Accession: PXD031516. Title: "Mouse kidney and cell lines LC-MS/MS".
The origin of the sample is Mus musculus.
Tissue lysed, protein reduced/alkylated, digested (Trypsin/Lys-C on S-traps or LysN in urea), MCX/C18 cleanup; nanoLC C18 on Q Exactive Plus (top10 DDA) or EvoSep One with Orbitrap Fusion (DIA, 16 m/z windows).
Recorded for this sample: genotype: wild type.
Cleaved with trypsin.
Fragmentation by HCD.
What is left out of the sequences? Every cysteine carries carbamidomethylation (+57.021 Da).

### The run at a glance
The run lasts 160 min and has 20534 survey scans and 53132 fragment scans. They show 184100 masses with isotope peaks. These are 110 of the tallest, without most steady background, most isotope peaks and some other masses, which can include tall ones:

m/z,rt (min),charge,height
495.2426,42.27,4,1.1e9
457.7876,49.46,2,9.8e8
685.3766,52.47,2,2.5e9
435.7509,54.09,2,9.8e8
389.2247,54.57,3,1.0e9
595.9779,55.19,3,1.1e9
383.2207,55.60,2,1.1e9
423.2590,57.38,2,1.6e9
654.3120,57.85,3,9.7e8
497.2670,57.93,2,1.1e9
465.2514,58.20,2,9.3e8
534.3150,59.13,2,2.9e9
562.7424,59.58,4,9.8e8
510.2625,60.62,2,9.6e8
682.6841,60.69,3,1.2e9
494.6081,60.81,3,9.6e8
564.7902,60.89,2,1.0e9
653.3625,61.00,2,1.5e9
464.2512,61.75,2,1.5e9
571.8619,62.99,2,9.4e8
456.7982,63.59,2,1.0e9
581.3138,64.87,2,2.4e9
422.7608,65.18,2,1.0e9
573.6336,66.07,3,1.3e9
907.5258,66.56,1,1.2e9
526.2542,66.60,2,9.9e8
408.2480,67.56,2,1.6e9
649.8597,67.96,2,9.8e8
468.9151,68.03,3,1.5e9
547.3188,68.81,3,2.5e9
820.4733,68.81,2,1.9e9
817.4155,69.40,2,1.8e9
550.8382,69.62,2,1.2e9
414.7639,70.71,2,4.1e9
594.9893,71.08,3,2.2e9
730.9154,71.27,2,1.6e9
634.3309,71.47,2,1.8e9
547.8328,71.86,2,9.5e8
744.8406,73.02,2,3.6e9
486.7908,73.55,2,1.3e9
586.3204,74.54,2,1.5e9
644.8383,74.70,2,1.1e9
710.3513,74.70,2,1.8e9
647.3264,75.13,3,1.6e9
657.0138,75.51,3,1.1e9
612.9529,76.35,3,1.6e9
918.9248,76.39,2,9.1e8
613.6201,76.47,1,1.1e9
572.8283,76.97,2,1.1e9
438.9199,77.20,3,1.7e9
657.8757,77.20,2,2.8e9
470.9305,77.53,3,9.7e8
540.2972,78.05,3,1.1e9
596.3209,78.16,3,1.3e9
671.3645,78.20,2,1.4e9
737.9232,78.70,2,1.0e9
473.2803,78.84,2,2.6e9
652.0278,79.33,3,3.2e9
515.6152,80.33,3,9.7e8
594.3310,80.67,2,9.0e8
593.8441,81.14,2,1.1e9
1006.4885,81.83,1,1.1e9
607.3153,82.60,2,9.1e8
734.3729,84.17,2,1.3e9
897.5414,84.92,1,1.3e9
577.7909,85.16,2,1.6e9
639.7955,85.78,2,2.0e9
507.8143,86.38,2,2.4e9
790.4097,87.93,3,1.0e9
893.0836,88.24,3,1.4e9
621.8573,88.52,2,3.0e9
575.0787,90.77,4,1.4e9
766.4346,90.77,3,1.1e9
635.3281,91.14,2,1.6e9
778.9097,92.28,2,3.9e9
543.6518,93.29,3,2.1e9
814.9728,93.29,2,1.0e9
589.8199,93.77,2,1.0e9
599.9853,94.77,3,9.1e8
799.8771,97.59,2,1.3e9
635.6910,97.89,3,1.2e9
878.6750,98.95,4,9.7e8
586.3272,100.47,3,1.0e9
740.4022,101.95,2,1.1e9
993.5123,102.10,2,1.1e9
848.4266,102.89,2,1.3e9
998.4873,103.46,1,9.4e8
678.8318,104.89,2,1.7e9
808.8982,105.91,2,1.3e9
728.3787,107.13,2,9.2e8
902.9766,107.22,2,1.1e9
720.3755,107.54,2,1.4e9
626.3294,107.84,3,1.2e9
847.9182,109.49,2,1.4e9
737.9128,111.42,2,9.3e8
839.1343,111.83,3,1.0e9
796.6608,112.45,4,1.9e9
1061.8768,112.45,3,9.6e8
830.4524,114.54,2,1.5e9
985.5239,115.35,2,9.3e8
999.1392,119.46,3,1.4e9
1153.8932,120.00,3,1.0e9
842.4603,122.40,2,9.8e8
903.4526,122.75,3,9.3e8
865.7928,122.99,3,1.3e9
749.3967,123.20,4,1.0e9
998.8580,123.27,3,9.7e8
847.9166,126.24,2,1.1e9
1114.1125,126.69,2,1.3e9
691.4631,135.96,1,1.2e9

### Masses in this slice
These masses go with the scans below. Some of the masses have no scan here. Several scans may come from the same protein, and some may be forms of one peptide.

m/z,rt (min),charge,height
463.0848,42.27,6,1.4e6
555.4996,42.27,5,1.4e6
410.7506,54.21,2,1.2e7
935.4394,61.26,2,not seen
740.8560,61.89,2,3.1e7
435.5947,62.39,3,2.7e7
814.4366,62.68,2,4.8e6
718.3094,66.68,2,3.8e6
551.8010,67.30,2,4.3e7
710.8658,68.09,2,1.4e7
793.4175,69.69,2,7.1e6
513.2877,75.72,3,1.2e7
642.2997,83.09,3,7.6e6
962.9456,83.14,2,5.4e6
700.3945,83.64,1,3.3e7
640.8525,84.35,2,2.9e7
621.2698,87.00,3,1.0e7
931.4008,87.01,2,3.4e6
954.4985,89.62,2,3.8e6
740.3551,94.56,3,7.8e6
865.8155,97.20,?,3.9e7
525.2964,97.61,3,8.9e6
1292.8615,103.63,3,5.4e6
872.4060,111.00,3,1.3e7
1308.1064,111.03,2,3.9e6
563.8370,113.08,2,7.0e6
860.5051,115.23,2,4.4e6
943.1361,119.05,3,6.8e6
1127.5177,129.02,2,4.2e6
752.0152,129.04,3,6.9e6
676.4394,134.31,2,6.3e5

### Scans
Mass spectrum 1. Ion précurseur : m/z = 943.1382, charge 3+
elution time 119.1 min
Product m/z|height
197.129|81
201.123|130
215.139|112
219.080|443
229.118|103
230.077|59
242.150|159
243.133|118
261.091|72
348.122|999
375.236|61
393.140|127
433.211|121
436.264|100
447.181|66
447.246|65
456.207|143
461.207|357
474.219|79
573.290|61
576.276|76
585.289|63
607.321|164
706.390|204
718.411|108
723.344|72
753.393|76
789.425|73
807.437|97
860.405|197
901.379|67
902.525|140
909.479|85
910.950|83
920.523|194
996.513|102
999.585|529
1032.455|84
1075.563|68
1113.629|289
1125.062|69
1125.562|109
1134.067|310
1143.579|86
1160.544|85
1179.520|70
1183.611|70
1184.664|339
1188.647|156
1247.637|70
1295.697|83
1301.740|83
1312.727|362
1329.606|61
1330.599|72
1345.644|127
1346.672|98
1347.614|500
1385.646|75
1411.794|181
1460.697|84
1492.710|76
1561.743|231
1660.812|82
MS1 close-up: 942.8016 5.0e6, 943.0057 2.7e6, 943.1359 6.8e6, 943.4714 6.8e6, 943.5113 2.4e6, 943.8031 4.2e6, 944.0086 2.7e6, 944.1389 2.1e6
Peak assignments:
| m/z | ion |
|---|---|
| 576.276 | y4 |
| 723.344 | y5 +F |
| 860.405 | y6 +H |
| 1032.455 | y8 +GD |
| 1179.520 | y9 +F |
| 1347.614 | y11 +PA |
| 1460.697 | y12 +L |
| 1561.743 | y13 +T |
| 1660.812 | y14 +V |
| 1134.067 | y20++ |
| 1183.611 | y21++ +V |
| 219.080 | b2 +SM |
| 348.122 | b3 +E |
| 461.207 | b4 +I |
| 1329.606 | y11-H2O |
| 1125.062 | y20-H2O++ |
| 1125.562 | y20-NH3++ |
| 1247.637 | b12-H2O |
| 433.211 | a4 |
| 197.129 | internal VP |
| 201.123 | internal VT |
| 215.139 | internal TL |
| 243.133 | internal EI |
| 261.091 | internal ME |
| 607.321 | internal PIGTTH |
| 1330.599 | y11-H2O 13C |
Possible peptides: {"SMEIVPIGTTHVTLPAFGDHFEWNK with an M+1 precursor": "high"}

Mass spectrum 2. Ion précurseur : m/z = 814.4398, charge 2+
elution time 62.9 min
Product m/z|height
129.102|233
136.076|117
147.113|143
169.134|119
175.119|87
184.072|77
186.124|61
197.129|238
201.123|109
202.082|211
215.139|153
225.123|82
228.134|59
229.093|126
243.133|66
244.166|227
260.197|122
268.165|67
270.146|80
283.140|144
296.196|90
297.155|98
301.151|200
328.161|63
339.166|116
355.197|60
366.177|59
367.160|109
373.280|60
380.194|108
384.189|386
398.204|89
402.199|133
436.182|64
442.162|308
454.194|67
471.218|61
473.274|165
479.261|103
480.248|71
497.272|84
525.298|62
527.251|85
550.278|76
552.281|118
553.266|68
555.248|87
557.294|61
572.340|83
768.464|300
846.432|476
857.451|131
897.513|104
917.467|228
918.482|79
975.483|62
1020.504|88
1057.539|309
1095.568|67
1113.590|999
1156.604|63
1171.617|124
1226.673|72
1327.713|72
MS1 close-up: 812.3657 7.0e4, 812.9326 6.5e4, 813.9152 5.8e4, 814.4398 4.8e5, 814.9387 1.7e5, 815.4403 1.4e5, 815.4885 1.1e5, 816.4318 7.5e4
Peak assignments:
| m/z | ion |
|---|---|
| 147.113 | y1 +K |
| 550.278 | y5 |
| 846.432 | y8 +PAQ |
| 917.467 | y9 +A |
| 1113.590 | y11 +PV |
| 557.294 | y11++ |
| 1226.673 | y12 +L |
| 1327.713 | y13 +T |
| 202.082 | b2 +NS |
| 301.151 | b3 +V |
| 402.199 | b4 +T |
| 129.102 | y1-H2O |
| 184.072 | b2-H2O |
| 283.140 | b3-H2O |
| 384.189 | b4-H2O |
| 497.272 | b5-H2O |
| 268.165 | internal PVA |
| 297.155 | internal PAQ |
| 398.204 | internal PAQT |
Possible peptides: {"NSVTLPVAPAQTSSQK": "high"}

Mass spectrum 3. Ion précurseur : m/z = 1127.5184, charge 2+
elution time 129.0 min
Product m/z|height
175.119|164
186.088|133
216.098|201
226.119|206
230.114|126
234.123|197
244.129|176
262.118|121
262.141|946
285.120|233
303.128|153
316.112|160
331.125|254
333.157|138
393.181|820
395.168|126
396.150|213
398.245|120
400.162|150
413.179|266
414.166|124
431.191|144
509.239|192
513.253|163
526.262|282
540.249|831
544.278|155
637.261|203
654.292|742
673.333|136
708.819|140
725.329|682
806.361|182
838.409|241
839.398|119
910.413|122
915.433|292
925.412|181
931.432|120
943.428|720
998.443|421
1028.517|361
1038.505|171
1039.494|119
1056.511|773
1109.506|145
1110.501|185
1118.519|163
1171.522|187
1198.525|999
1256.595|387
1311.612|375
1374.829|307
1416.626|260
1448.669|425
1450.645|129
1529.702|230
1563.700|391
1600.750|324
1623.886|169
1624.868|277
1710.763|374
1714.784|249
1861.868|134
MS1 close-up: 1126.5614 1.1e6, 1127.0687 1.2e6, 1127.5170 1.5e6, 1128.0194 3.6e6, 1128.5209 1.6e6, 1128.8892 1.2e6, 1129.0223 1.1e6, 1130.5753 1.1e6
Peak assignments:
| m/z | ion |
|---|---|
| 262.141 | y2 +DK |
| 393.181 | y3 +M |
| 540.249 | y4 +F |
| 654.292 | y5 +N |
| 725.329 | y6 +A |
| 838.409 | y7 +L |
| 998.443 | y8 +C |
| 1198.525 | y10 +AE |
| 1311.612 | y11 +I |
| 1448.669 | y12 +H |
| 1563.700 | y13 +D |
| 1710.763 | y14 +F |
| 303.128 | b4 |
| 431.191 | b5 +Q |
| 544.278 | b6 +L |
| 806.361 | b8 +FD |
| 943.428 | b9 +H |
| 1056.511 | b10 +I |
| 1256.595 | b12 +AE |
| 1416.626 | b13 +C |
| 708.819 | b13++ |
| 1529.702 | b14 +L |
| 1600.750 | b15 +A |
| 1714.784 | b16 +N |
| 1861.868 | b17 +F |
| 931.432 | b17++ |
| 244.129 | y2-H2O |
| 637.261 | y5-NH3 |
| 285.120 | b4-H2O |
| 413.179 | b5-H2O |
| 414.166 | b5-NH3 |
| 526.262 | b6-H2O |
| 673.333 | b7-H2O |
| 925.412 | b9-H2O |
| 1038.505 | b10-H2O |
| 1039.494 | b10-NH3 |
| 915.433 | a9 |
| 1028.517 | a10 |
| 1118.519 | p-H2O++ |
| 186.088 | internal AN |
| 230.114 | internal TQ |
| 234.123 | internal NF-CO |
| 262.118 | internal NF |
| 333.157 | internal ANF |
| 400.162 | internal FDH |
Possible peptides: {"GSGTQLFDHIAECLANFMDK": "high"}

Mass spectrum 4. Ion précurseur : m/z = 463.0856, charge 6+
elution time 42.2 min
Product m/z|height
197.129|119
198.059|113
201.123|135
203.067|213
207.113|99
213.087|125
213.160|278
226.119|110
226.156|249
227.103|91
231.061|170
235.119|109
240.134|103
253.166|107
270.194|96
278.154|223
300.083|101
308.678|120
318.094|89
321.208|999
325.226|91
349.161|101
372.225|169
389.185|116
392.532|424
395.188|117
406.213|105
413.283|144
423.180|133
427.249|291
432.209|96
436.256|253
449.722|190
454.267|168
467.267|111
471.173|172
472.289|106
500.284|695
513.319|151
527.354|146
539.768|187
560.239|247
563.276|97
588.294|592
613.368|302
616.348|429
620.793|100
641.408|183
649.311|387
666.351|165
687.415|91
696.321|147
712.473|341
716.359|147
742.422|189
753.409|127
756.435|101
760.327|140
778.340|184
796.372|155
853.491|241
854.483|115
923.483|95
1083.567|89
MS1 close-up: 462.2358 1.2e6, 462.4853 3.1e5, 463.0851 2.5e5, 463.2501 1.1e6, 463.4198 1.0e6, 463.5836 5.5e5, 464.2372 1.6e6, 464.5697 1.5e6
Peak assignments:
| m/z | ion |
|---|---|
| 372.225 | y3 +PQK |
| 641.408 | y5 +IR |
| 321.208 | y5++ |
| 756.435 | y6 +D |
| 853.491 | y7 +P |
| 427.249 | y7++ |
| 436.256 | y11+++ |
| 231.061 | b2 +DD |
| 318.094 | b3 +S |
| 563.276 | b10++ |
| 620.793 | b11++ +D |
| 300.083 | b3-H2O |
| 203.067 | a2 |
| 325.226 | internal VKP |
| 454.267 | internal PVKE |
| 471.173 | internal PEED |
| 666.351 | internal PVKEPD |
| 696.321 | internal PKPEED |
Possible peptides: {"DDSVKPKPEEDVKPVKEPDIRPQK": "fairly high"}

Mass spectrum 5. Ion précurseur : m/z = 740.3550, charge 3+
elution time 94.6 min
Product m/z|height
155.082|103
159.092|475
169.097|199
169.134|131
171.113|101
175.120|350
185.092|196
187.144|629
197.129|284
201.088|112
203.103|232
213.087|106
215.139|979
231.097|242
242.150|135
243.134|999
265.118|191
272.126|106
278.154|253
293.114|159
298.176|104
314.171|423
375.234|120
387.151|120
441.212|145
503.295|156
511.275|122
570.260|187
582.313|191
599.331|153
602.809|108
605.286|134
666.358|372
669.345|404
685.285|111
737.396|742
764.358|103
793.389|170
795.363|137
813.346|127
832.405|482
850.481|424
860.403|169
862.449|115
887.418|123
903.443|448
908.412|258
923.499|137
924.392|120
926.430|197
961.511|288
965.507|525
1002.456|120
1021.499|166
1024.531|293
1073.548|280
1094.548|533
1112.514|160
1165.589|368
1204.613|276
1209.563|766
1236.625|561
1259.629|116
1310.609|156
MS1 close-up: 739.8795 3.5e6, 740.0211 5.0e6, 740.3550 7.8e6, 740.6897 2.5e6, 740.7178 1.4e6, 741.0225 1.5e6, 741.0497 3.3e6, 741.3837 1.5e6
Peak assignments:
| m/z | ion |
|---|---|
| 278.154 | y2 +MK |
| 570.260 | y4 +EY |
| 685.285 | y5 +D |
| 813.346 | y6 +Q |
| 926.430 | y7 +L |
| 1112.514 | y8 +W |
| 1209.563 | y9 +P |
| 605.286 | y9++ |
| 887.418 | y14++ |
| 1002.456 | y16++ +TE |
| 215.139 | b2 +LT |
| 908.412 | y7-H2O |
| 197.129 | b2-H2O |
| 298.176 | b3-H2O |
| 187.144 | a2 |
| 314.171 | internal EAL |
| 159.092 | imm. W |
Possible peptides: {"LTTEEALNHPWLQDEYMK with an M+1 precursor": "high"}

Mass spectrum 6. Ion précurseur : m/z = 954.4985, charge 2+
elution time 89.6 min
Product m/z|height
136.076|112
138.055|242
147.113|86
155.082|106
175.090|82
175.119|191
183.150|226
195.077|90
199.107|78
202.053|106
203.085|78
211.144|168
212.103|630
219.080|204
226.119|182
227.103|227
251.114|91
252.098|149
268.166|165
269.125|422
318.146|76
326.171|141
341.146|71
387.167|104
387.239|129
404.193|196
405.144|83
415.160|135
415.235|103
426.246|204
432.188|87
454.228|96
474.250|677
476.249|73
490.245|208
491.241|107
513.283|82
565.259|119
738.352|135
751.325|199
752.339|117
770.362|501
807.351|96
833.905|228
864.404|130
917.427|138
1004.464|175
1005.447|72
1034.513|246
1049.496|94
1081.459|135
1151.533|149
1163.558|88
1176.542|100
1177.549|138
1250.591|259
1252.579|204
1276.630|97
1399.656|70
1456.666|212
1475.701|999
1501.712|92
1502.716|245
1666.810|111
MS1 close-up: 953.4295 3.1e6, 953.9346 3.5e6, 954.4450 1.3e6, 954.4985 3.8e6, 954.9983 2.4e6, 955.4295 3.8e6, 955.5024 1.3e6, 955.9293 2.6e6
Peak assignments:
| m/z | ion |
|---|---|
| 147.113 | y1 +K |
| 513.283 | y4 +HQT |
| 770.362 | y6 +PC |
| 917.427 | y7 +F |
| 1004.464 | y8 +S |
| 1151.533 | y9 +F |
| 1252.579 | y10 +T |
| 1399.656 | y11 +F |
| 1456.666 | y12 +G |
| 1666.810 | y14 +PL |
| 833.905 | y14++ |
Possible peptides: {"KLPLGFTFSFPCHQTK": "high"}

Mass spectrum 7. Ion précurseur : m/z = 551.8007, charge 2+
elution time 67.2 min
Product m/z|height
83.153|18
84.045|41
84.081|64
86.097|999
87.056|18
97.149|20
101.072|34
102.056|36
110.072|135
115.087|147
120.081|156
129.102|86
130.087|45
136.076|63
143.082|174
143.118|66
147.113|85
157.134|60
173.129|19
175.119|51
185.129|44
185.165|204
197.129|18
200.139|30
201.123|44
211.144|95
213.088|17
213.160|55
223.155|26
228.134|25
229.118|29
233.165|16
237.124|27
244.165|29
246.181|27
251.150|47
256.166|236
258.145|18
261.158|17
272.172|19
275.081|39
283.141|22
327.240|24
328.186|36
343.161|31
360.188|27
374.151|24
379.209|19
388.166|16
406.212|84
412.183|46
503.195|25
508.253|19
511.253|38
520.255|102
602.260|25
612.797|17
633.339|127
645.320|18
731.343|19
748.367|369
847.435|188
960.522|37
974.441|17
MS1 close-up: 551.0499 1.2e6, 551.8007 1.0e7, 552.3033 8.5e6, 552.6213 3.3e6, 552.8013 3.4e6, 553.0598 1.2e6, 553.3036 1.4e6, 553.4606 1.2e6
Peak assignments:
| m/z | ion |
|---|---|
| 147.113 | y1 +K |
| 246.181 | y2 +V |
| 406.212 | y3 +C |
| 520.255 | y4 +N |
| 633.339 | y5 +I |
| 748.367 | y6 +D |
| 847.435 | y7 +V |
| 960.522 | y8 +L |
| 143.082 | b2 +AA |
| 256.166 | b3 +L |
| 129.102 | y1-H2O |
| 130.087 | y1-NH3 |
| 731.343 | y6-NH3 |
| 115.087 | a2 |
| 157.134 | internal AL-CO |
| 185.129 | internal AL |
| 185.165 | internal LV-CO |
| 200.139 | internal IN-CO |
| 201.123 | internal DI-CO |
| 213.160 | internal LV |
| 228.134 | internal IN |
| 229.118 | internal DI |
| 275.081 | internal NC |
| 328.186 | internal LVD |
| 343.161 | internal DIN |
| 374.151 | internal NCV |
| 388.166 | internal INC |
| 503.195 | internal DINC |
| 84.081 | imm. K-NH3 |
| 86.097 | imm. L/I |
| 87.056 | imm. N |
Possible peptides: {"AALVDINCVK": "high"}

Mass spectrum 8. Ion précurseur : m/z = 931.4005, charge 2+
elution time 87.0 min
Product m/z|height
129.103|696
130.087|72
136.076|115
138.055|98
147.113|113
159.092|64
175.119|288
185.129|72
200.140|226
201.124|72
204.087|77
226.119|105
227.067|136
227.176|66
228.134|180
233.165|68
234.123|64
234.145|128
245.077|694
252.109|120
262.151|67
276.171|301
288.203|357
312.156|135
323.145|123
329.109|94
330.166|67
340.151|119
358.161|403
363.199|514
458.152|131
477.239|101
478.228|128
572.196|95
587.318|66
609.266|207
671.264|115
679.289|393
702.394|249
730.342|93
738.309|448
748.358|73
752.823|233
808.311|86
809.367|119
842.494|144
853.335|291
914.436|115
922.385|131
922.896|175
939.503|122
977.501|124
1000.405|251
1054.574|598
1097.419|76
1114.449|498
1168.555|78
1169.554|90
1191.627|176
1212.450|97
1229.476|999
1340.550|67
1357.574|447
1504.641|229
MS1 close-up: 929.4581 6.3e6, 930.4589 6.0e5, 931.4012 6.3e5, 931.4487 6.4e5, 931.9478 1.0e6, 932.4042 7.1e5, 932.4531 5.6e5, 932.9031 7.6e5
Peak assignments:
| m/z | ion |
|---|---|
| 175.119 | y1 +R |
| 262.151 | y2 +S |
| 363.199 | y3 +T |
| 478.228 | y4 +D |
| 609.266 | y5 +M |
| 738.309 | y6 +E |
| 853.335 | y7 +D |
| 1000.405 | y8 +F |
| 1114.449 | y9 +N |
| 1229.476 | y10 +D |
| 1357.574 | y11 +K |
| 679.289 | y11++ |
| 1504.641 | y12 +F |
| 752.823 | y12++ |
| 809.367 | y13++ +I |
| 245.077 | b2 +ED |
| 358.161 | b3 +I |
| 748.358 | b6 +FKD |
| 1097.419 | y9-NH3 |
| 1212.450 | y10-NH3 |
| 1340.550 | y11-NH3 |
| 227.067 | b2-H2O |
| 340.151 | b3-H2O |
| 730.342 | b6-H2O |
| 330.166 | a3 |
| 922.896 | p-NH3++ |
| 276.171 | internal FK |
Possible peptides: {"EDIFKDNFDEMDTSR": "high"}

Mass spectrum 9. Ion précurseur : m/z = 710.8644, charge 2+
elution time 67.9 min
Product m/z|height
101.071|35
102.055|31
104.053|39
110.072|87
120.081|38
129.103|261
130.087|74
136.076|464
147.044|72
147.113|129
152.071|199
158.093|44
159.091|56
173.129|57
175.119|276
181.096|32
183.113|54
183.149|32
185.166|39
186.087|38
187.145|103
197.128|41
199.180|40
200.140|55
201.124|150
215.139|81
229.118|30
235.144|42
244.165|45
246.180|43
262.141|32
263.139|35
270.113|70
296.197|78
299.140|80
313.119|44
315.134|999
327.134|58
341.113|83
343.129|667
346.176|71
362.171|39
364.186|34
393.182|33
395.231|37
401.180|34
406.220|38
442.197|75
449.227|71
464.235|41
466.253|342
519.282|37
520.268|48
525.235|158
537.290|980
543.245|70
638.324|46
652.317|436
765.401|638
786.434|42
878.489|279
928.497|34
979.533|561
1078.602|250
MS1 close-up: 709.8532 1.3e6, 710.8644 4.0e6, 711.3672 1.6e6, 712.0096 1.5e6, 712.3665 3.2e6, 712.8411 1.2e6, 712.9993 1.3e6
Peak assignments: -
Possible peptides: unassigned

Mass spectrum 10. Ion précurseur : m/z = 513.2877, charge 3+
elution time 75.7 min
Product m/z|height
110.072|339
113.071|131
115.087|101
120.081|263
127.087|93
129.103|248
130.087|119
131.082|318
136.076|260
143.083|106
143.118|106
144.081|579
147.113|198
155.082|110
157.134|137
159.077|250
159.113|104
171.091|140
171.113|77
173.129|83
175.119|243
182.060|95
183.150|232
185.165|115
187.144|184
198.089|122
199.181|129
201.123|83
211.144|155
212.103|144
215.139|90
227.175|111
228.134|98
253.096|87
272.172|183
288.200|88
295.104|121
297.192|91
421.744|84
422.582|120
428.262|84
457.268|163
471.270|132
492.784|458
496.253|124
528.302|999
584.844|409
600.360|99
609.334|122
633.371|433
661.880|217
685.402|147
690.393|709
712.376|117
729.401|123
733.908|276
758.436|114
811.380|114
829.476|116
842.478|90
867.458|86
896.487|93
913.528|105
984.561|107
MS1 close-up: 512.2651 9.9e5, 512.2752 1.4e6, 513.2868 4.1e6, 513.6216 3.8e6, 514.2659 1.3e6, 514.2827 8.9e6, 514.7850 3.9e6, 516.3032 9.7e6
Peak assignments:
| m/z | ion |
|---|---|
| 175.119 | y1 +R |
| 272.172 | y2 +P |
| 600.360 | y5 +ATR |
| 729.401 | y6 +E |
| 842.478 | y7 +L |
| 421.744 | y7++ |
| 913.528 | y8 +A |
| 457.268 | y8++ |
| 984.561 | y9 +A |
| 492.784 | y9++ |
| 528.302 | y10++ +A |
| 584.844 | y11++ +L |
| 633.371 | y12++ +P |
| 661.880 | y13++ +G |
| 690.393 | y14++ +G |
| 733.908 | y15++ +S |
| 159.077 | b2 +AS |
| 712.376 | y6-NH3 |
| 198.089 | b3-H2O |
| 131.082 | a2 |
| 115.087 | internal AA-CO |
| 127.087 | internal GP-CO |
| 143.083 | internal AA |
| 155.082 | internal GP |
| 183.150 | internal PL-CO |
| 211.144 | internal PL |
| 212.103 | internal GGP |
Possible peptides: {"ASGGPLAAALEATRPR": "high"}

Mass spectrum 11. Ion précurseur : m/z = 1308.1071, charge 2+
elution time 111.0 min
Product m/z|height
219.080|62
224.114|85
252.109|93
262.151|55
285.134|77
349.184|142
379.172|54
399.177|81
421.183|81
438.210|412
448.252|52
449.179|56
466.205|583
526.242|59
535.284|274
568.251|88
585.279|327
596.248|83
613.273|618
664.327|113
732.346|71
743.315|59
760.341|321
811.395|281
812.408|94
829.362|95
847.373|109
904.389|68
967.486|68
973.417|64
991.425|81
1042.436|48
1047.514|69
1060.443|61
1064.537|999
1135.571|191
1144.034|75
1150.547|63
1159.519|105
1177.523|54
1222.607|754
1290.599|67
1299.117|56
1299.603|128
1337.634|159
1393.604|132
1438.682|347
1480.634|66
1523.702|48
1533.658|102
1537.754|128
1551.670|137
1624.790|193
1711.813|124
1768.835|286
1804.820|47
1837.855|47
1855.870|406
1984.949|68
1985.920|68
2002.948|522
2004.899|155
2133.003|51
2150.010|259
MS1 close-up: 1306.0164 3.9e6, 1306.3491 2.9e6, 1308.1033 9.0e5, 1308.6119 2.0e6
Peak assignments:
| m/z | ion |
|---|---|
| 262.151 | y2 +SR |
| 349.184 | y3 +S |
| 448.252 | y4 +V |
| 535.284 | y5 +S |
| 664.327 | y6 +E |
| 811.395 | y7 +F |
| 967.486 | y9 +GV |
| 1064.537 | y10 +P |
| 1135.571 | y11 +A |
| 1222.607 | y12 +S |
| 1337.634 | y13 +D |
| 1438.682 | y14 +T |
| 1537.754 | y15 +V |
| 1624.790 | y16 +S |
| 1711.813 | y17 +S |
| 1768.835 | y18 +G |
| 1855.870 | y19 +S |
| 2002.948 | y20 +F |
| 2150.010 | y21 +F |
| 1144.034 | y22++ +H |
| 466.205 | b4 |
| 613.273 | b5 +F |
| 760.341 | b6 +F |
| 847.373 | b7 +S |
| 904.389 | b8 +G |
| 991.425 | b9 +S |
| 1177.523 | b11 +SV |
| 1393.604 | b13 +TD |
| 1480.634 | b14 +S |
| 1551.670 | b15 +A |
| 1804.820 | b18 +PGV |
| 1047.514 | y10-NH3 |
| 1837.855 | y19-H2O |
| 1985.920 | y20-NH3 |
| 449.179 | b4-NH3 |
| 596.248 | b5-NH3 |
| 743.315 | b6-NH3 |
| 829.362 | b7-H2O |
| 973.417 | b9-H2O |
| 1060.443 | b10-H2O |
| 1159.519 | b11-H2O |
| 1533.658 | b15-H2O |
| 438.210 | a4 |
| 585.279 | a5 |
| 732.346 | a6 |
| 1299.603 | p-NH3++ |
| 224.114 | internal NH-CO |
| 252.109 | internal NH |
| 285.134 | internal HF |
| 399.177 | internal NHF |
Possible peptides: {"DVNHFFSGSSVTDSAPGVFESVSSR": "high"}

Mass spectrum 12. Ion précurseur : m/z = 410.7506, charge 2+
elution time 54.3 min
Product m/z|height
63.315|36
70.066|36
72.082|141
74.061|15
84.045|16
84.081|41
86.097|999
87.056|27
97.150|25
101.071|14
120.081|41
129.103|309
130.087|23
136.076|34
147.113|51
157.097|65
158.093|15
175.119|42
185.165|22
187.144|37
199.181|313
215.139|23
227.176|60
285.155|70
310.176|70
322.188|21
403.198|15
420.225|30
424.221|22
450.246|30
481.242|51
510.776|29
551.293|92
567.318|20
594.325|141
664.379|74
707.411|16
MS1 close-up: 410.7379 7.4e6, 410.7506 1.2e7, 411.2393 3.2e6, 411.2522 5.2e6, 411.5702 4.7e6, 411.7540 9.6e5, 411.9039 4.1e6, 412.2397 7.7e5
Peak assignments:
| m/z | ion |
|---|---|
| 147.113 | y1 +K |
| 310.176 | y2 +Y |
| 424.221 | y3 +N |
| 481.242 | y4 +G |
| 594.325 | y5 +L |
| 707.411 | y6 +I |
| 227.176 | b2 +LI |
| 129.103 | y1-H2O |
| 130.087 | y1-NH3 |
| 199.181 | a2 |
| 285.155 | internal LGN |
| 84.081 | imm. K-NH3 |
| 86.097 | imm. L/I |
| 87.056 | imm. N |
| 136.076 | imm. Y |
Possible peptides: {"LILGNYK": "high"}

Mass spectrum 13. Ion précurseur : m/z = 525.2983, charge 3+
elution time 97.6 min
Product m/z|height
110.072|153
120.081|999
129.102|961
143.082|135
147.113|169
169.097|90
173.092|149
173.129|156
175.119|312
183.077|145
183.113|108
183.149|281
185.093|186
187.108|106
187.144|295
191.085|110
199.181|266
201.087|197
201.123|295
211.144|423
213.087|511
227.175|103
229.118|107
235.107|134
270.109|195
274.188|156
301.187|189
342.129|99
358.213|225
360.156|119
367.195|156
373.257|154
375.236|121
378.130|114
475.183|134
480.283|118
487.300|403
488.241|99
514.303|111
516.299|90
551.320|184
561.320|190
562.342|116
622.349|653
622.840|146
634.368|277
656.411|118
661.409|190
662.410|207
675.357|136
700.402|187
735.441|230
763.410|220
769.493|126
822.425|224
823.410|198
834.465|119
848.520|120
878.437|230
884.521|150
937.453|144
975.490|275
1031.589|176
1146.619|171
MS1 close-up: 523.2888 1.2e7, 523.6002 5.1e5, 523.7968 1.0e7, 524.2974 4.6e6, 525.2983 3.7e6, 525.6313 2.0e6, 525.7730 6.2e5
Peak assignments:
| m/z | ion |
|---|---|
| 175.119 | y1 +R |
| 274.188 | y2 +V |
| 373.257 | y3 +V |
| 487.300 | y4 +N |
| 634.368 | y5 +F |
| 763.410 | y6 +E |
| 878.437 | y7 +D |
| 975.490 | y8 +P |
| 342.129 | internal PDE |
| 358.213 | internal PLF |
| 360.156 | internal FPD |
| 120.081 | imm. F |
Possible peptides: {"LKPLFPDEFNVVR": "high"}
Apparently also in the isolation window: ISMPDFDLNLKGPK/3 at m/z 525.61, with y1 147.113, b2 201.123, y3 301.187, y6 656.411, y7 769.493, y8 884.521, y9 1031.589, y10 1146.619

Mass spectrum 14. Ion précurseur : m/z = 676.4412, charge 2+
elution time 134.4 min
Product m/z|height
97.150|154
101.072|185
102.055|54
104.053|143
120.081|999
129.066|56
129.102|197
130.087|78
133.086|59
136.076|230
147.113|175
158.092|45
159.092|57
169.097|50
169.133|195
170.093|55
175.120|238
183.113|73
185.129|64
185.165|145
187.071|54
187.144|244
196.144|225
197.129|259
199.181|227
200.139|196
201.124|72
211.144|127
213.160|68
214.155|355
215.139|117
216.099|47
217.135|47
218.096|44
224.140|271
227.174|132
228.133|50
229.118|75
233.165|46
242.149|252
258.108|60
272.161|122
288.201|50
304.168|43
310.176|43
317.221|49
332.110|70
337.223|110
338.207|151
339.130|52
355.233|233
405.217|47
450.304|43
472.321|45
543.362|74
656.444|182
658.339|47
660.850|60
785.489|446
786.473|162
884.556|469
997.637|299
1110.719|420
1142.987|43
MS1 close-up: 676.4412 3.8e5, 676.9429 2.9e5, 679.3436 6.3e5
Peak assignments:
| m/z | ion |
|---|---|
| 175.120 | y1 +R |
| 288.201 | y2 +L |
| 472.321 | y4 +AL |
| 543.362 | y5 +A |
| 656.444 | y6 +L |
| 785.489 | y7 +E |
| 884.556 | y8 +V |
| 997.637 | y9 +L |
| 1110.719 | y10 +L |
| 242.149 | b2 +QL |
| 355.233 | b3 +L |
| 158.092 | y1-NH3 |
| 224.140 | b2-H2O |
| 337.223 | b3-H2O |
| 338.207 | b3-NH3 |
| 450.304 | b4-H2O |
| 101.072 | a1 |
| 214.155 | a2 |
| 185.129 | internal LA |
| 185.165 | internal LV-CO |
| 199.181 | internal LL-CO |
| 201.124 | internal VE-CO |
| 213.160 | internal LV |
| 227.174 | internal LL |
| 229.118 | internal VE |
| 102.055 | imm. E |
Possible peptides: {"QLLLVELAALLR": "high"}

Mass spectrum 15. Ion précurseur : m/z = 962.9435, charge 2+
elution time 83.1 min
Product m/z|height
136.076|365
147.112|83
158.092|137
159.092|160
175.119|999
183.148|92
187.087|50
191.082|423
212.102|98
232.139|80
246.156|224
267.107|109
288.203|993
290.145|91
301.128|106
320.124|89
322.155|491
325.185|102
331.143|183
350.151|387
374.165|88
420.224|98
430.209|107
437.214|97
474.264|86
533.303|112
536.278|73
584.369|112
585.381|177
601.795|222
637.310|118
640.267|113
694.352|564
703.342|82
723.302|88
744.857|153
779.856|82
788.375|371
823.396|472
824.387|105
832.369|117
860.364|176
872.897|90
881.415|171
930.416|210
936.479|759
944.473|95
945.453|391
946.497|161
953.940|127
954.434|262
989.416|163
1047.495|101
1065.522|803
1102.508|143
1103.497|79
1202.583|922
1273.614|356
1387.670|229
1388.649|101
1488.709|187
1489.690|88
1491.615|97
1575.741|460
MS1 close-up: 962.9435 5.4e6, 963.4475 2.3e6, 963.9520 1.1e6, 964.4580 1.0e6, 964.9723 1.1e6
Peak assignments:
| m/z | ion |
|---|---|
| 175.119 | y1 +R |
| 290.145 | y2 +D |
| 437.214 | y3 +F |
| 536.278 | y4 +V |
| 694.352 | y6 +GT |
| 823.396 | y7 +E |
| 936.479 | y8 +I |
| 1065.522 | y9 +E |
| 1202.583 | y10 +H |
| 601.795 | y10++ |
| 1273.614 | y11 +A |
| 637.310 | y11++ |
| 1387.670 | y12 +N |
| 1488.709 | y13 +T |
| 744.857 | y13++ |
| 1575.741 | y14 +S |
| 788.375 | y14++ |
| 881.415 | y15++ +W |
| 350.151 | b2 +YW |
| 723.302 | b6 |
| 860.364 | b7 +H |
| 989.416 | b8 +E |
| 1102.508 | b9 +I |
| 158.092 | y1-NH3 |
| 779.856 | y14-NH3++ |
| 872.897 | y15-NH3++ |
| 322.155 | a2 |
| 832.369 | a7 |
| 953.940 | p-H2O++ |
| 954.434 | p-NH3++ |
| 267.107 | internal HE |
| 374.165 | internal STNA |
| 136.076 | imm. Y |
| 159.092 | imm. W |
Possible peptides: {"YWSTNAHEIEGTVFDR": "high"}

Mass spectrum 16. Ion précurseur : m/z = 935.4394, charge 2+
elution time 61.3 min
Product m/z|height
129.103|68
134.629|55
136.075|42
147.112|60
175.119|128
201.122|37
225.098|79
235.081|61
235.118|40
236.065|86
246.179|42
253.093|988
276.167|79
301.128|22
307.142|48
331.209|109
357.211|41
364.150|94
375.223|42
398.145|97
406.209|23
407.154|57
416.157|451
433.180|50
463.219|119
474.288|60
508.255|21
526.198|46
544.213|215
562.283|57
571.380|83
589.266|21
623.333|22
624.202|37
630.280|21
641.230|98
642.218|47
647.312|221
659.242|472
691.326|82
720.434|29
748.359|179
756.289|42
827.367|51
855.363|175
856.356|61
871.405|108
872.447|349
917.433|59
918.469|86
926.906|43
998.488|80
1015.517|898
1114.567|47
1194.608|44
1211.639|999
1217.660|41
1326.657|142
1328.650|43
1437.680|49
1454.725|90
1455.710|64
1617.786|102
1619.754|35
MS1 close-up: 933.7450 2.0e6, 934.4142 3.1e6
Peak assignments:
| m/z | ion |
|---|---|
| 175.119 | y1 +R |
| 647.312 | y6 |
| 748.359 | y7 +T |
| 918.469 | y9 +GI |
| 1015.517 | y10 +P |
| 1211.639 | y12 +PV |
| 1326.657 | y13 +D |
| 1454.725 | y14 +Q |
| 1617.786 | y15 +Y |
| 253.093 | b2 +DH |
| 416.157 | b3 +Y |
| 544.213 | b4 +Q |
| 659.242 | b5 +D |
| 756.289 | b6 +P |
| 855.363 | b7 +V |
| 630.280 | y6-NH3 |
| 998.488 | y10-NH3 |
| 1194.608 | y12-NH3 |
| 235.081 | b2-H2O |
| 398.145 | b3-H2O |
| 526.198 | b4-H2O |
| 641.230 | b5-H2O |
| 642.218 | b5-NH3 |
| 225.098 | a2 |
| 827.367 | a7 |
| 301.128 | internal HY |
| 407.154 | internal YQD |
| 136.075 | imm. Y |
Possible peptides: {"DHYQDPVPGITPSSSNR": "high"}

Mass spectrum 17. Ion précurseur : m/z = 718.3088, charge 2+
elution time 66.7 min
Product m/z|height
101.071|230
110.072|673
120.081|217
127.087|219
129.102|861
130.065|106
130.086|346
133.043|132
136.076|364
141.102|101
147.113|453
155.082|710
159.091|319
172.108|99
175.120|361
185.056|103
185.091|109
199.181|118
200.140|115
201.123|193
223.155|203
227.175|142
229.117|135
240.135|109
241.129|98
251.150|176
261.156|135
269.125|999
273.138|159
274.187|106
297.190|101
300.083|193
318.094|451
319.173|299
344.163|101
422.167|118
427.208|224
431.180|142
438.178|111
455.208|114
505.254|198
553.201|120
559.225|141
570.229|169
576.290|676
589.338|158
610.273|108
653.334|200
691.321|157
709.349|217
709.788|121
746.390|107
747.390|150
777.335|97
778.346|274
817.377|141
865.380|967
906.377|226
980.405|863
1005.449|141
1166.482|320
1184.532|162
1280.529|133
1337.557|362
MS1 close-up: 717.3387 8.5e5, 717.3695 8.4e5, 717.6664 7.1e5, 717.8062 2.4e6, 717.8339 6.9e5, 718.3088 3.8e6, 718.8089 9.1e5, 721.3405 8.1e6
Peak assignments:
| m/z | ion |
|---|---|
| 147.113 | y1 +K |
| 422.167 | y3 +CD |
| 559.225 | y4 +H |
| 777.335 | y6 +AF |
| 906.377 | y7 +E |
| 1005.449 | y8 +V |
| 318.094 | b3 +DSD |
| 431.180 | b4 +L |
| 129.102 | y1-H2O |
| 130.086 | y1-NH3 |
| 185.056 | b2-H2O |
| 300.083 | b3-H2O |
| 709.788 | p-NH3++ |
| 110.072 | imm. H |
| 120.081 | imm. F |
| 133.043 | imm. C(cam) |
Possible peptides: {"DSDLVEAFHCDK": "fairly high"}
Apparently also in the isolation window: PGNWDSSDAWGSR/2 at m/z 717.81, with b2 155.082, y1 175.120, b3 269.125, y3 319.173, y4 505.254, b5 570.229, y5 576.290, y7 778.346, y8 865.380, y9 980.405, y10 1166.482, y11 1280.529, y12 1337.557

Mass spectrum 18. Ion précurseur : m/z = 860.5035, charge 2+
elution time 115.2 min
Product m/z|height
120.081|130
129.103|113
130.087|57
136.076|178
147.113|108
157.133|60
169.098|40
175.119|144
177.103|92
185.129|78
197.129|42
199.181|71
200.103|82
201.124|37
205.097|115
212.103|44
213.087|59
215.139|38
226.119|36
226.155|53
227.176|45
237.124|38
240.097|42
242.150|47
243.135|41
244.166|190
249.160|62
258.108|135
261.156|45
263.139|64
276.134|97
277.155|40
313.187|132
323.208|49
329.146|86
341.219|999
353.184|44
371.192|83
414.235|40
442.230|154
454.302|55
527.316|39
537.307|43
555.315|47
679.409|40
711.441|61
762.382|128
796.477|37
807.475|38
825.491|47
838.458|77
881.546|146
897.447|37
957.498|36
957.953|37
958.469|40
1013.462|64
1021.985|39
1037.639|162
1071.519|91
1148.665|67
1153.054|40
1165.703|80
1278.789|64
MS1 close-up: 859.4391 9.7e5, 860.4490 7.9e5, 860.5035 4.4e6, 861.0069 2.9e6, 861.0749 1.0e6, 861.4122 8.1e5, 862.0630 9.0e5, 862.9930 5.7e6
Peak assignments:
| m/z | ion |
|---|---|
| 147.113 | y1 +K |
| 244.166 | y2 +P |
| 341.219 | y3 +P |
| 454.302 | y4 +L |
| 711.441 | y7 +GSL |
| 881.546 | y9 +GL |
| 1037.639 | y11 +GV |
| 1165.703 | y12 +Q |
| 1278.789 | y13 +L |
| 185.129 | b2 +LA |
| 313.187 | b3 +Q |
| 442.230 | b4 +E |
| 555.315 | b5 +L |
| 129.103 | y1-H2O |
| 130.087 | y1-NH3 |
| 226.155 | y2-H2O |
| 323.208 | y3-H2O |
| 1148.665 | y12-NH3 |
| 537.307 | b5-H2O |
| 157.133 | a2 |
| 414.235 | a4 |
| 527.316 | a5 |
| 199.181 | internal LL-CO |
| 200.103 | internal AQ |
| 201.124 | internal SL |
| 215.139 | internal EL-CO |
| 227.176 | internal LL |
| 240.097 | internal QE-H2O |
| 242.150 | internal LQ |
| 243.135 | internal EL |
| 258.108 | internal QE |
| 329.146 | internal AQE |
| 353.184 | internal QEL-H2O |
| 371.192 | internal QEL |
Possible peptides: {"LAQELQGVGLGSLLPPK": "high"}

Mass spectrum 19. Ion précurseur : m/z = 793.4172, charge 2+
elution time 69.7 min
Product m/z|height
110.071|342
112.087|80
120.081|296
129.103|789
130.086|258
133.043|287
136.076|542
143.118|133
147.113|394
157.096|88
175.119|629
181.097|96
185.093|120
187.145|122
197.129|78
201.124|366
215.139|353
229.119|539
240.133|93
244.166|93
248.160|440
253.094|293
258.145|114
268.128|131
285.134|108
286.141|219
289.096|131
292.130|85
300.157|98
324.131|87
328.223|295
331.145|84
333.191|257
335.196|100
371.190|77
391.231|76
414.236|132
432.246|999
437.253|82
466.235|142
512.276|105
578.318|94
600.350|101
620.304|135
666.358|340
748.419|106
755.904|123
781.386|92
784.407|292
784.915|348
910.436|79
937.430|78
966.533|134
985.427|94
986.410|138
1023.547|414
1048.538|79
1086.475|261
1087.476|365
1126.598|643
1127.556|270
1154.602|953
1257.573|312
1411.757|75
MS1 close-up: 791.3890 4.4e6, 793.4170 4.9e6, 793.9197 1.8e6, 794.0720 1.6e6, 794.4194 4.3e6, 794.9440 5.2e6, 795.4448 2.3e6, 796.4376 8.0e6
Peak assignments:
| m/z | ion |
|---|---|
| 147.113 | y1 +K |
| 248.160 | y2 +T |
| 335.196 | y3 +S |
| 432.246 | y4 +P |
| 620.304 | y6 +GM |
| 966.533 | b8 |
| 1023.547 | b9 +G |
| 512.276 | b9++ |
| 1154.602 | b10 +M |
| 129.103 | y1-H2O |
| 130.086 | y1-NH3 |
| 414.236 | y4-H2O |
| 1126.598 | a10 |
| 784.407 | p-H2O++ |
| 784.915 | p-NH3++ |
| 268.128 | internal VEG-H2O |
| 286.141 | internal VEG |
| 112.087 | imm. R-NH3 |
Possible peptides: {"RPLELEVEGMPSTK": "fairly high"}

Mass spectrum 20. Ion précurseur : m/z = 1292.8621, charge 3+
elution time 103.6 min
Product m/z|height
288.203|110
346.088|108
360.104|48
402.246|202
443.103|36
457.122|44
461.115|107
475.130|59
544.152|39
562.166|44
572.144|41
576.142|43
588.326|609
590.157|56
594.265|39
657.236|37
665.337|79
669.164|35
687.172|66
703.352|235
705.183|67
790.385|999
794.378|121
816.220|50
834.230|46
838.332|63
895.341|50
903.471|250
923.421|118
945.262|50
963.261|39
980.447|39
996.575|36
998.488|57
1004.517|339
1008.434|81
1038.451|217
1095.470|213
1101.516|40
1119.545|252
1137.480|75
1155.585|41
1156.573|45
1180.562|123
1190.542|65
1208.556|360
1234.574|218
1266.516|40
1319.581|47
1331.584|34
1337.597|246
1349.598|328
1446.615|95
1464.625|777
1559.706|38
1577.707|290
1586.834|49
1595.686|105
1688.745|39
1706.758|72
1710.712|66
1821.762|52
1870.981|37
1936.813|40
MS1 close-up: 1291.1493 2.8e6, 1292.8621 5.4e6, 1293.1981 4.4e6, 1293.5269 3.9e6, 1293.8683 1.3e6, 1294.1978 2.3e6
Peak assignments:
| m/z | ion |
|---|---|
| 288.203 | y2 +LR |
| 402.246 | y3 +N |
| 588.326 | y4 +W |
| 703.352 | y5 +D |
| 790.385 | y6 +S |
| 903.471 | y7 +I |
| 1004.517 | y8 +T |
| 1119.545 | y9 +D |
| 1234.574 | y10 +D |
| 1349.598 | y11 +D |
| 1464.625 | y12 +D |
| 1577.707 | y13 +I |
| 1706.758 | y14 +E |
| 1936.813 | y16 +DD |
| 665.337 | b6 |
| 794.378 | b7 +E |
| 923.421 | b8 +E |
| 1038.451 | b9 +D |
| 1095.470 | b10 +G |
| 1208.556 | b11 +I |
| 1337.597 | b12 +E |
| 1595.686 | b14 +EE |
| 1710.712 | b15 +D |
| 1331.584 | y11-H2O |
| 1446.615 | y12-H2O |
| 1559.706 | y13-H2O |
| 1688.745 | y14-H2O |
| 1190.542 | b11-H2O |
| 1319.581 | b12-H2O |
| 1180.562 | a11 |
| 346.088 | internal DDD |
| 360.104 | internal EDD |
| 461.115 | internal DDDD |
| 475.130 | internal EDDD |
Possible peptides: {"TVAQQHEEDGIEEEDDDDDEIDDDDTISDWNLR": "high"}

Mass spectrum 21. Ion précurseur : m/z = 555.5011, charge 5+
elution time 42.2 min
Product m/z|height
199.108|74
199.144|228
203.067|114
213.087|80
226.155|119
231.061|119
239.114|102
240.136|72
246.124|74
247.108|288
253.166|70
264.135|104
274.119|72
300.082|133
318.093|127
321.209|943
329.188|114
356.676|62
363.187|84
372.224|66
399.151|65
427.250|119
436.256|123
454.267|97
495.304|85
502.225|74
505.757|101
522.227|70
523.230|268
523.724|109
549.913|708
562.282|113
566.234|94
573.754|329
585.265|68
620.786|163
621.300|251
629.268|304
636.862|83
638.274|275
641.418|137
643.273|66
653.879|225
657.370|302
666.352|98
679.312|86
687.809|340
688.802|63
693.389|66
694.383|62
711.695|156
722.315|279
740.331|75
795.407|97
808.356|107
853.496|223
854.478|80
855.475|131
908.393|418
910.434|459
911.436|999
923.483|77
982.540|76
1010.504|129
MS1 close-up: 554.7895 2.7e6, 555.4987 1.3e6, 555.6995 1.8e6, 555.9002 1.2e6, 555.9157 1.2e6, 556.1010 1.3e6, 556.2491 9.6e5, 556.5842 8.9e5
Same neutral mass as scan 4, at another charge and at about the same time. The peaks in common include scan 4's b3, b11++, y3, y5, y5++, y7, y7++ and y11+++.
Peak assignments:
| m/z | ion |
|---|---|
| 372.224 | y3 +PQK |
| 641.418 | y5 +IR |
| 321.209 | y5++ |
| 853.496 | y7 +PD |
| 427.250 | y7++ |
| 982.540 | y8 +E |
| 653.879 | y11++ +PVK |
| 436.256 | y11+++ |
| 231.061 | b2 +DD |
| 318.093 | b3 +S |
| 620.786 | b11++ |
| 711.695 | b19+++ |
| 300.082 | b3-H2O |
| 399.151 | b4-H2O |
| 203.067 | a2 |
| 454.267 | internal PVKE |
| 495.304 | internal IRPQ |
Possible peptides: {"DDSVKPKPEEDVKPVKEPDIRPQK": "fairly high"}

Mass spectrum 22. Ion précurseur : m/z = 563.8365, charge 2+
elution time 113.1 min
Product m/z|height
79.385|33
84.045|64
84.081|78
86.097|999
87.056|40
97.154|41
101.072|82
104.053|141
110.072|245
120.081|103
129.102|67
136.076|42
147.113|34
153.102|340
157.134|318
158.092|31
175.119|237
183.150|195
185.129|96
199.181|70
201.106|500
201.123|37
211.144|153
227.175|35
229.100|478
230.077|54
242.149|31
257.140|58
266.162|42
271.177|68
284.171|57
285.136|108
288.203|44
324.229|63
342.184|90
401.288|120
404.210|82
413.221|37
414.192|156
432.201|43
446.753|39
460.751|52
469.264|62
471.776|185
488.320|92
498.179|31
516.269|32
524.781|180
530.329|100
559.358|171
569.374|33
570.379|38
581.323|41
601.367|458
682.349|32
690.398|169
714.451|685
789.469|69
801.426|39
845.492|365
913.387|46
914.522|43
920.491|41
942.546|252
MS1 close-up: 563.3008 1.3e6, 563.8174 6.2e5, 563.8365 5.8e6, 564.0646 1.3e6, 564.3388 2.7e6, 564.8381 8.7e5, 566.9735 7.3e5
Peak assignments:
| m/z | ion |
|---|---|
| 175.119 | y1 +R |
| 288.203 | y2 +I |
| 401.288 | y3 +I |
| 530.329 | y4 +E |
| 601.367 | y5 +A |
| 714.451 | y6 +I |
| 845.492 | y7 +M |
| 942.546 | y8 +P |
| 471.776 | y8++ |
| 185.129 | b2 +AL |
| 413.221 | b4 +PM |
| 158.092 | y1-NH3 |
| 271.177 | y2-NH3 |
| 157.134 | a2 |
| 183.150 | internal LP-CO |
| 199.181 | internal II-CO |
| 201.106 | internal PM-CO |
| 211.144 | internal LP |
| 227.175 | internal II |
| 229.100 | internal PM |
| 342.184 | internal LPM |
| 84.045 | imm. E-H2O |
| 86.097 | imm. L/I |
| 104.053 | imm. M |
Possible peptides: {"ALPMIAEIIR": "high"}

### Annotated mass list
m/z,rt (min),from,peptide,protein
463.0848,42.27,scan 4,DDSVKPKPEEDVKPVKEPDIRPQK,Brox
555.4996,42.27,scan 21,DDSVKPKPEEDVKPVKEPDIRPQK,Brox
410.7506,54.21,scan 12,LILGNYK,Acsl4 (or a close relative)
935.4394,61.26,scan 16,DHYQDPVPGITPSSSNR,Supt6h
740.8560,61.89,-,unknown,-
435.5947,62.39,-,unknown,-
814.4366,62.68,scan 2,NSVTLPVAPAQTSSQK,Chek2
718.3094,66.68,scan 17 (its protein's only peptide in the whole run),DSDLVEAFHCDK,Rad1 (rests on one peptide)
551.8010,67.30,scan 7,AALVDINCVK,Acsl4
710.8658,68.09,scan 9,unknown,-
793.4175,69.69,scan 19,RPLELEVEGMPSTK,Chek2
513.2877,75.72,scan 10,ASGGPLAAALEATRPR,Tnfaip2
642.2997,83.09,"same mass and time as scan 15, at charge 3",YWSTNAHEIEGTVFDR,Osbpl3
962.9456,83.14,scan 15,YWSTNAHEIEGTVFDR,Osbpl3
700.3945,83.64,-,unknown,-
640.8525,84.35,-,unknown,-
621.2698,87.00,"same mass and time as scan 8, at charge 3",EDIFKDNFDEMDTSR,Tubg1
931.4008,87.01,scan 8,EDIFKDNFDEMDTSR,Tubg1
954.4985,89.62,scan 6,KLPLGFTFSFPCHQTK,Hk2
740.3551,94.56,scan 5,LTTEEALNHPWLQDEYMK with an M+1 precursor,Chek2
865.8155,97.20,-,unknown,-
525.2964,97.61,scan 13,LKPLFPDEFNVVR,Tnfaip2
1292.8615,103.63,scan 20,TVAQQHEEDGIEEEDDDDDEIDDDDTISDWNLR,Tnpo1
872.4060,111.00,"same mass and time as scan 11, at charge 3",DVNHFFSGSSVTDSAPGVFESVSSR,Osbpl3
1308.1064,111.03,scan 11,DVNHFFSGSSVTDSAPGVFESVSSR,Osbpl3
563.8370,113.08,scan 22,ALPMIAEIIR,Tnfaip2
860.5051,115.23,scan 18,LAQELQGVGLGSLLPPK,Tnfaip2
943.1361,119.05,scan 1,SMEIVPIGTTHVTLPAFGDHFEWNK with an M+1 precursor,Osbpl3
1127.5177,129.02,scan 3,GSGTQLFDHIAECLANFMDK,Hk2
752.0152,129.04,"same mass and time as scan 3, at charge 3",GSGTQLFDHIAECLANFMDK,Hk2
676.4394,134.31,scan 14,QLLLVELAALLR,Tnfaip2

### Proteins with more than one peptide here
- Scans 1, 11 and 15: 3 peptides of Oxysterol-binding protein-related protein 3 (Osbpl3, Q9DBS9). These scans cover residues 157-181, 629-653 and 695-710 of its 855 residues.
- Scans 2, 5 and 19: 3 peptides of Serine/threonine-protein kinase Chk2 (Chek2, Q9Z265). These scans cover residues 479-496 and 508-537 of its 546 residues.
- Scans 3 and 6: 2 peptides of Hexokinase-2 (Hk2, O08528). These scans cover residues 121-140 and 147-162 of its 917 residues.
- Scans 7 and 12: 2 peptides of Long-chain-fatty-acid--CoA ligase 4 (Acsl4, Q9QUJ7). These scans cover residues 118-124 and 214-223 of its 711 residues. 1 of the peptides could also come from a close relative.
- Scans 10, 13, 14, 18 and 22: 5 peptides of Tumor necrosis factor alpha-induced protein 2 (Tnfaip2, Q61333). These scans cover residues 203-218, 272-284, 332-348, 425-436 and 614-623 of its 691 residues.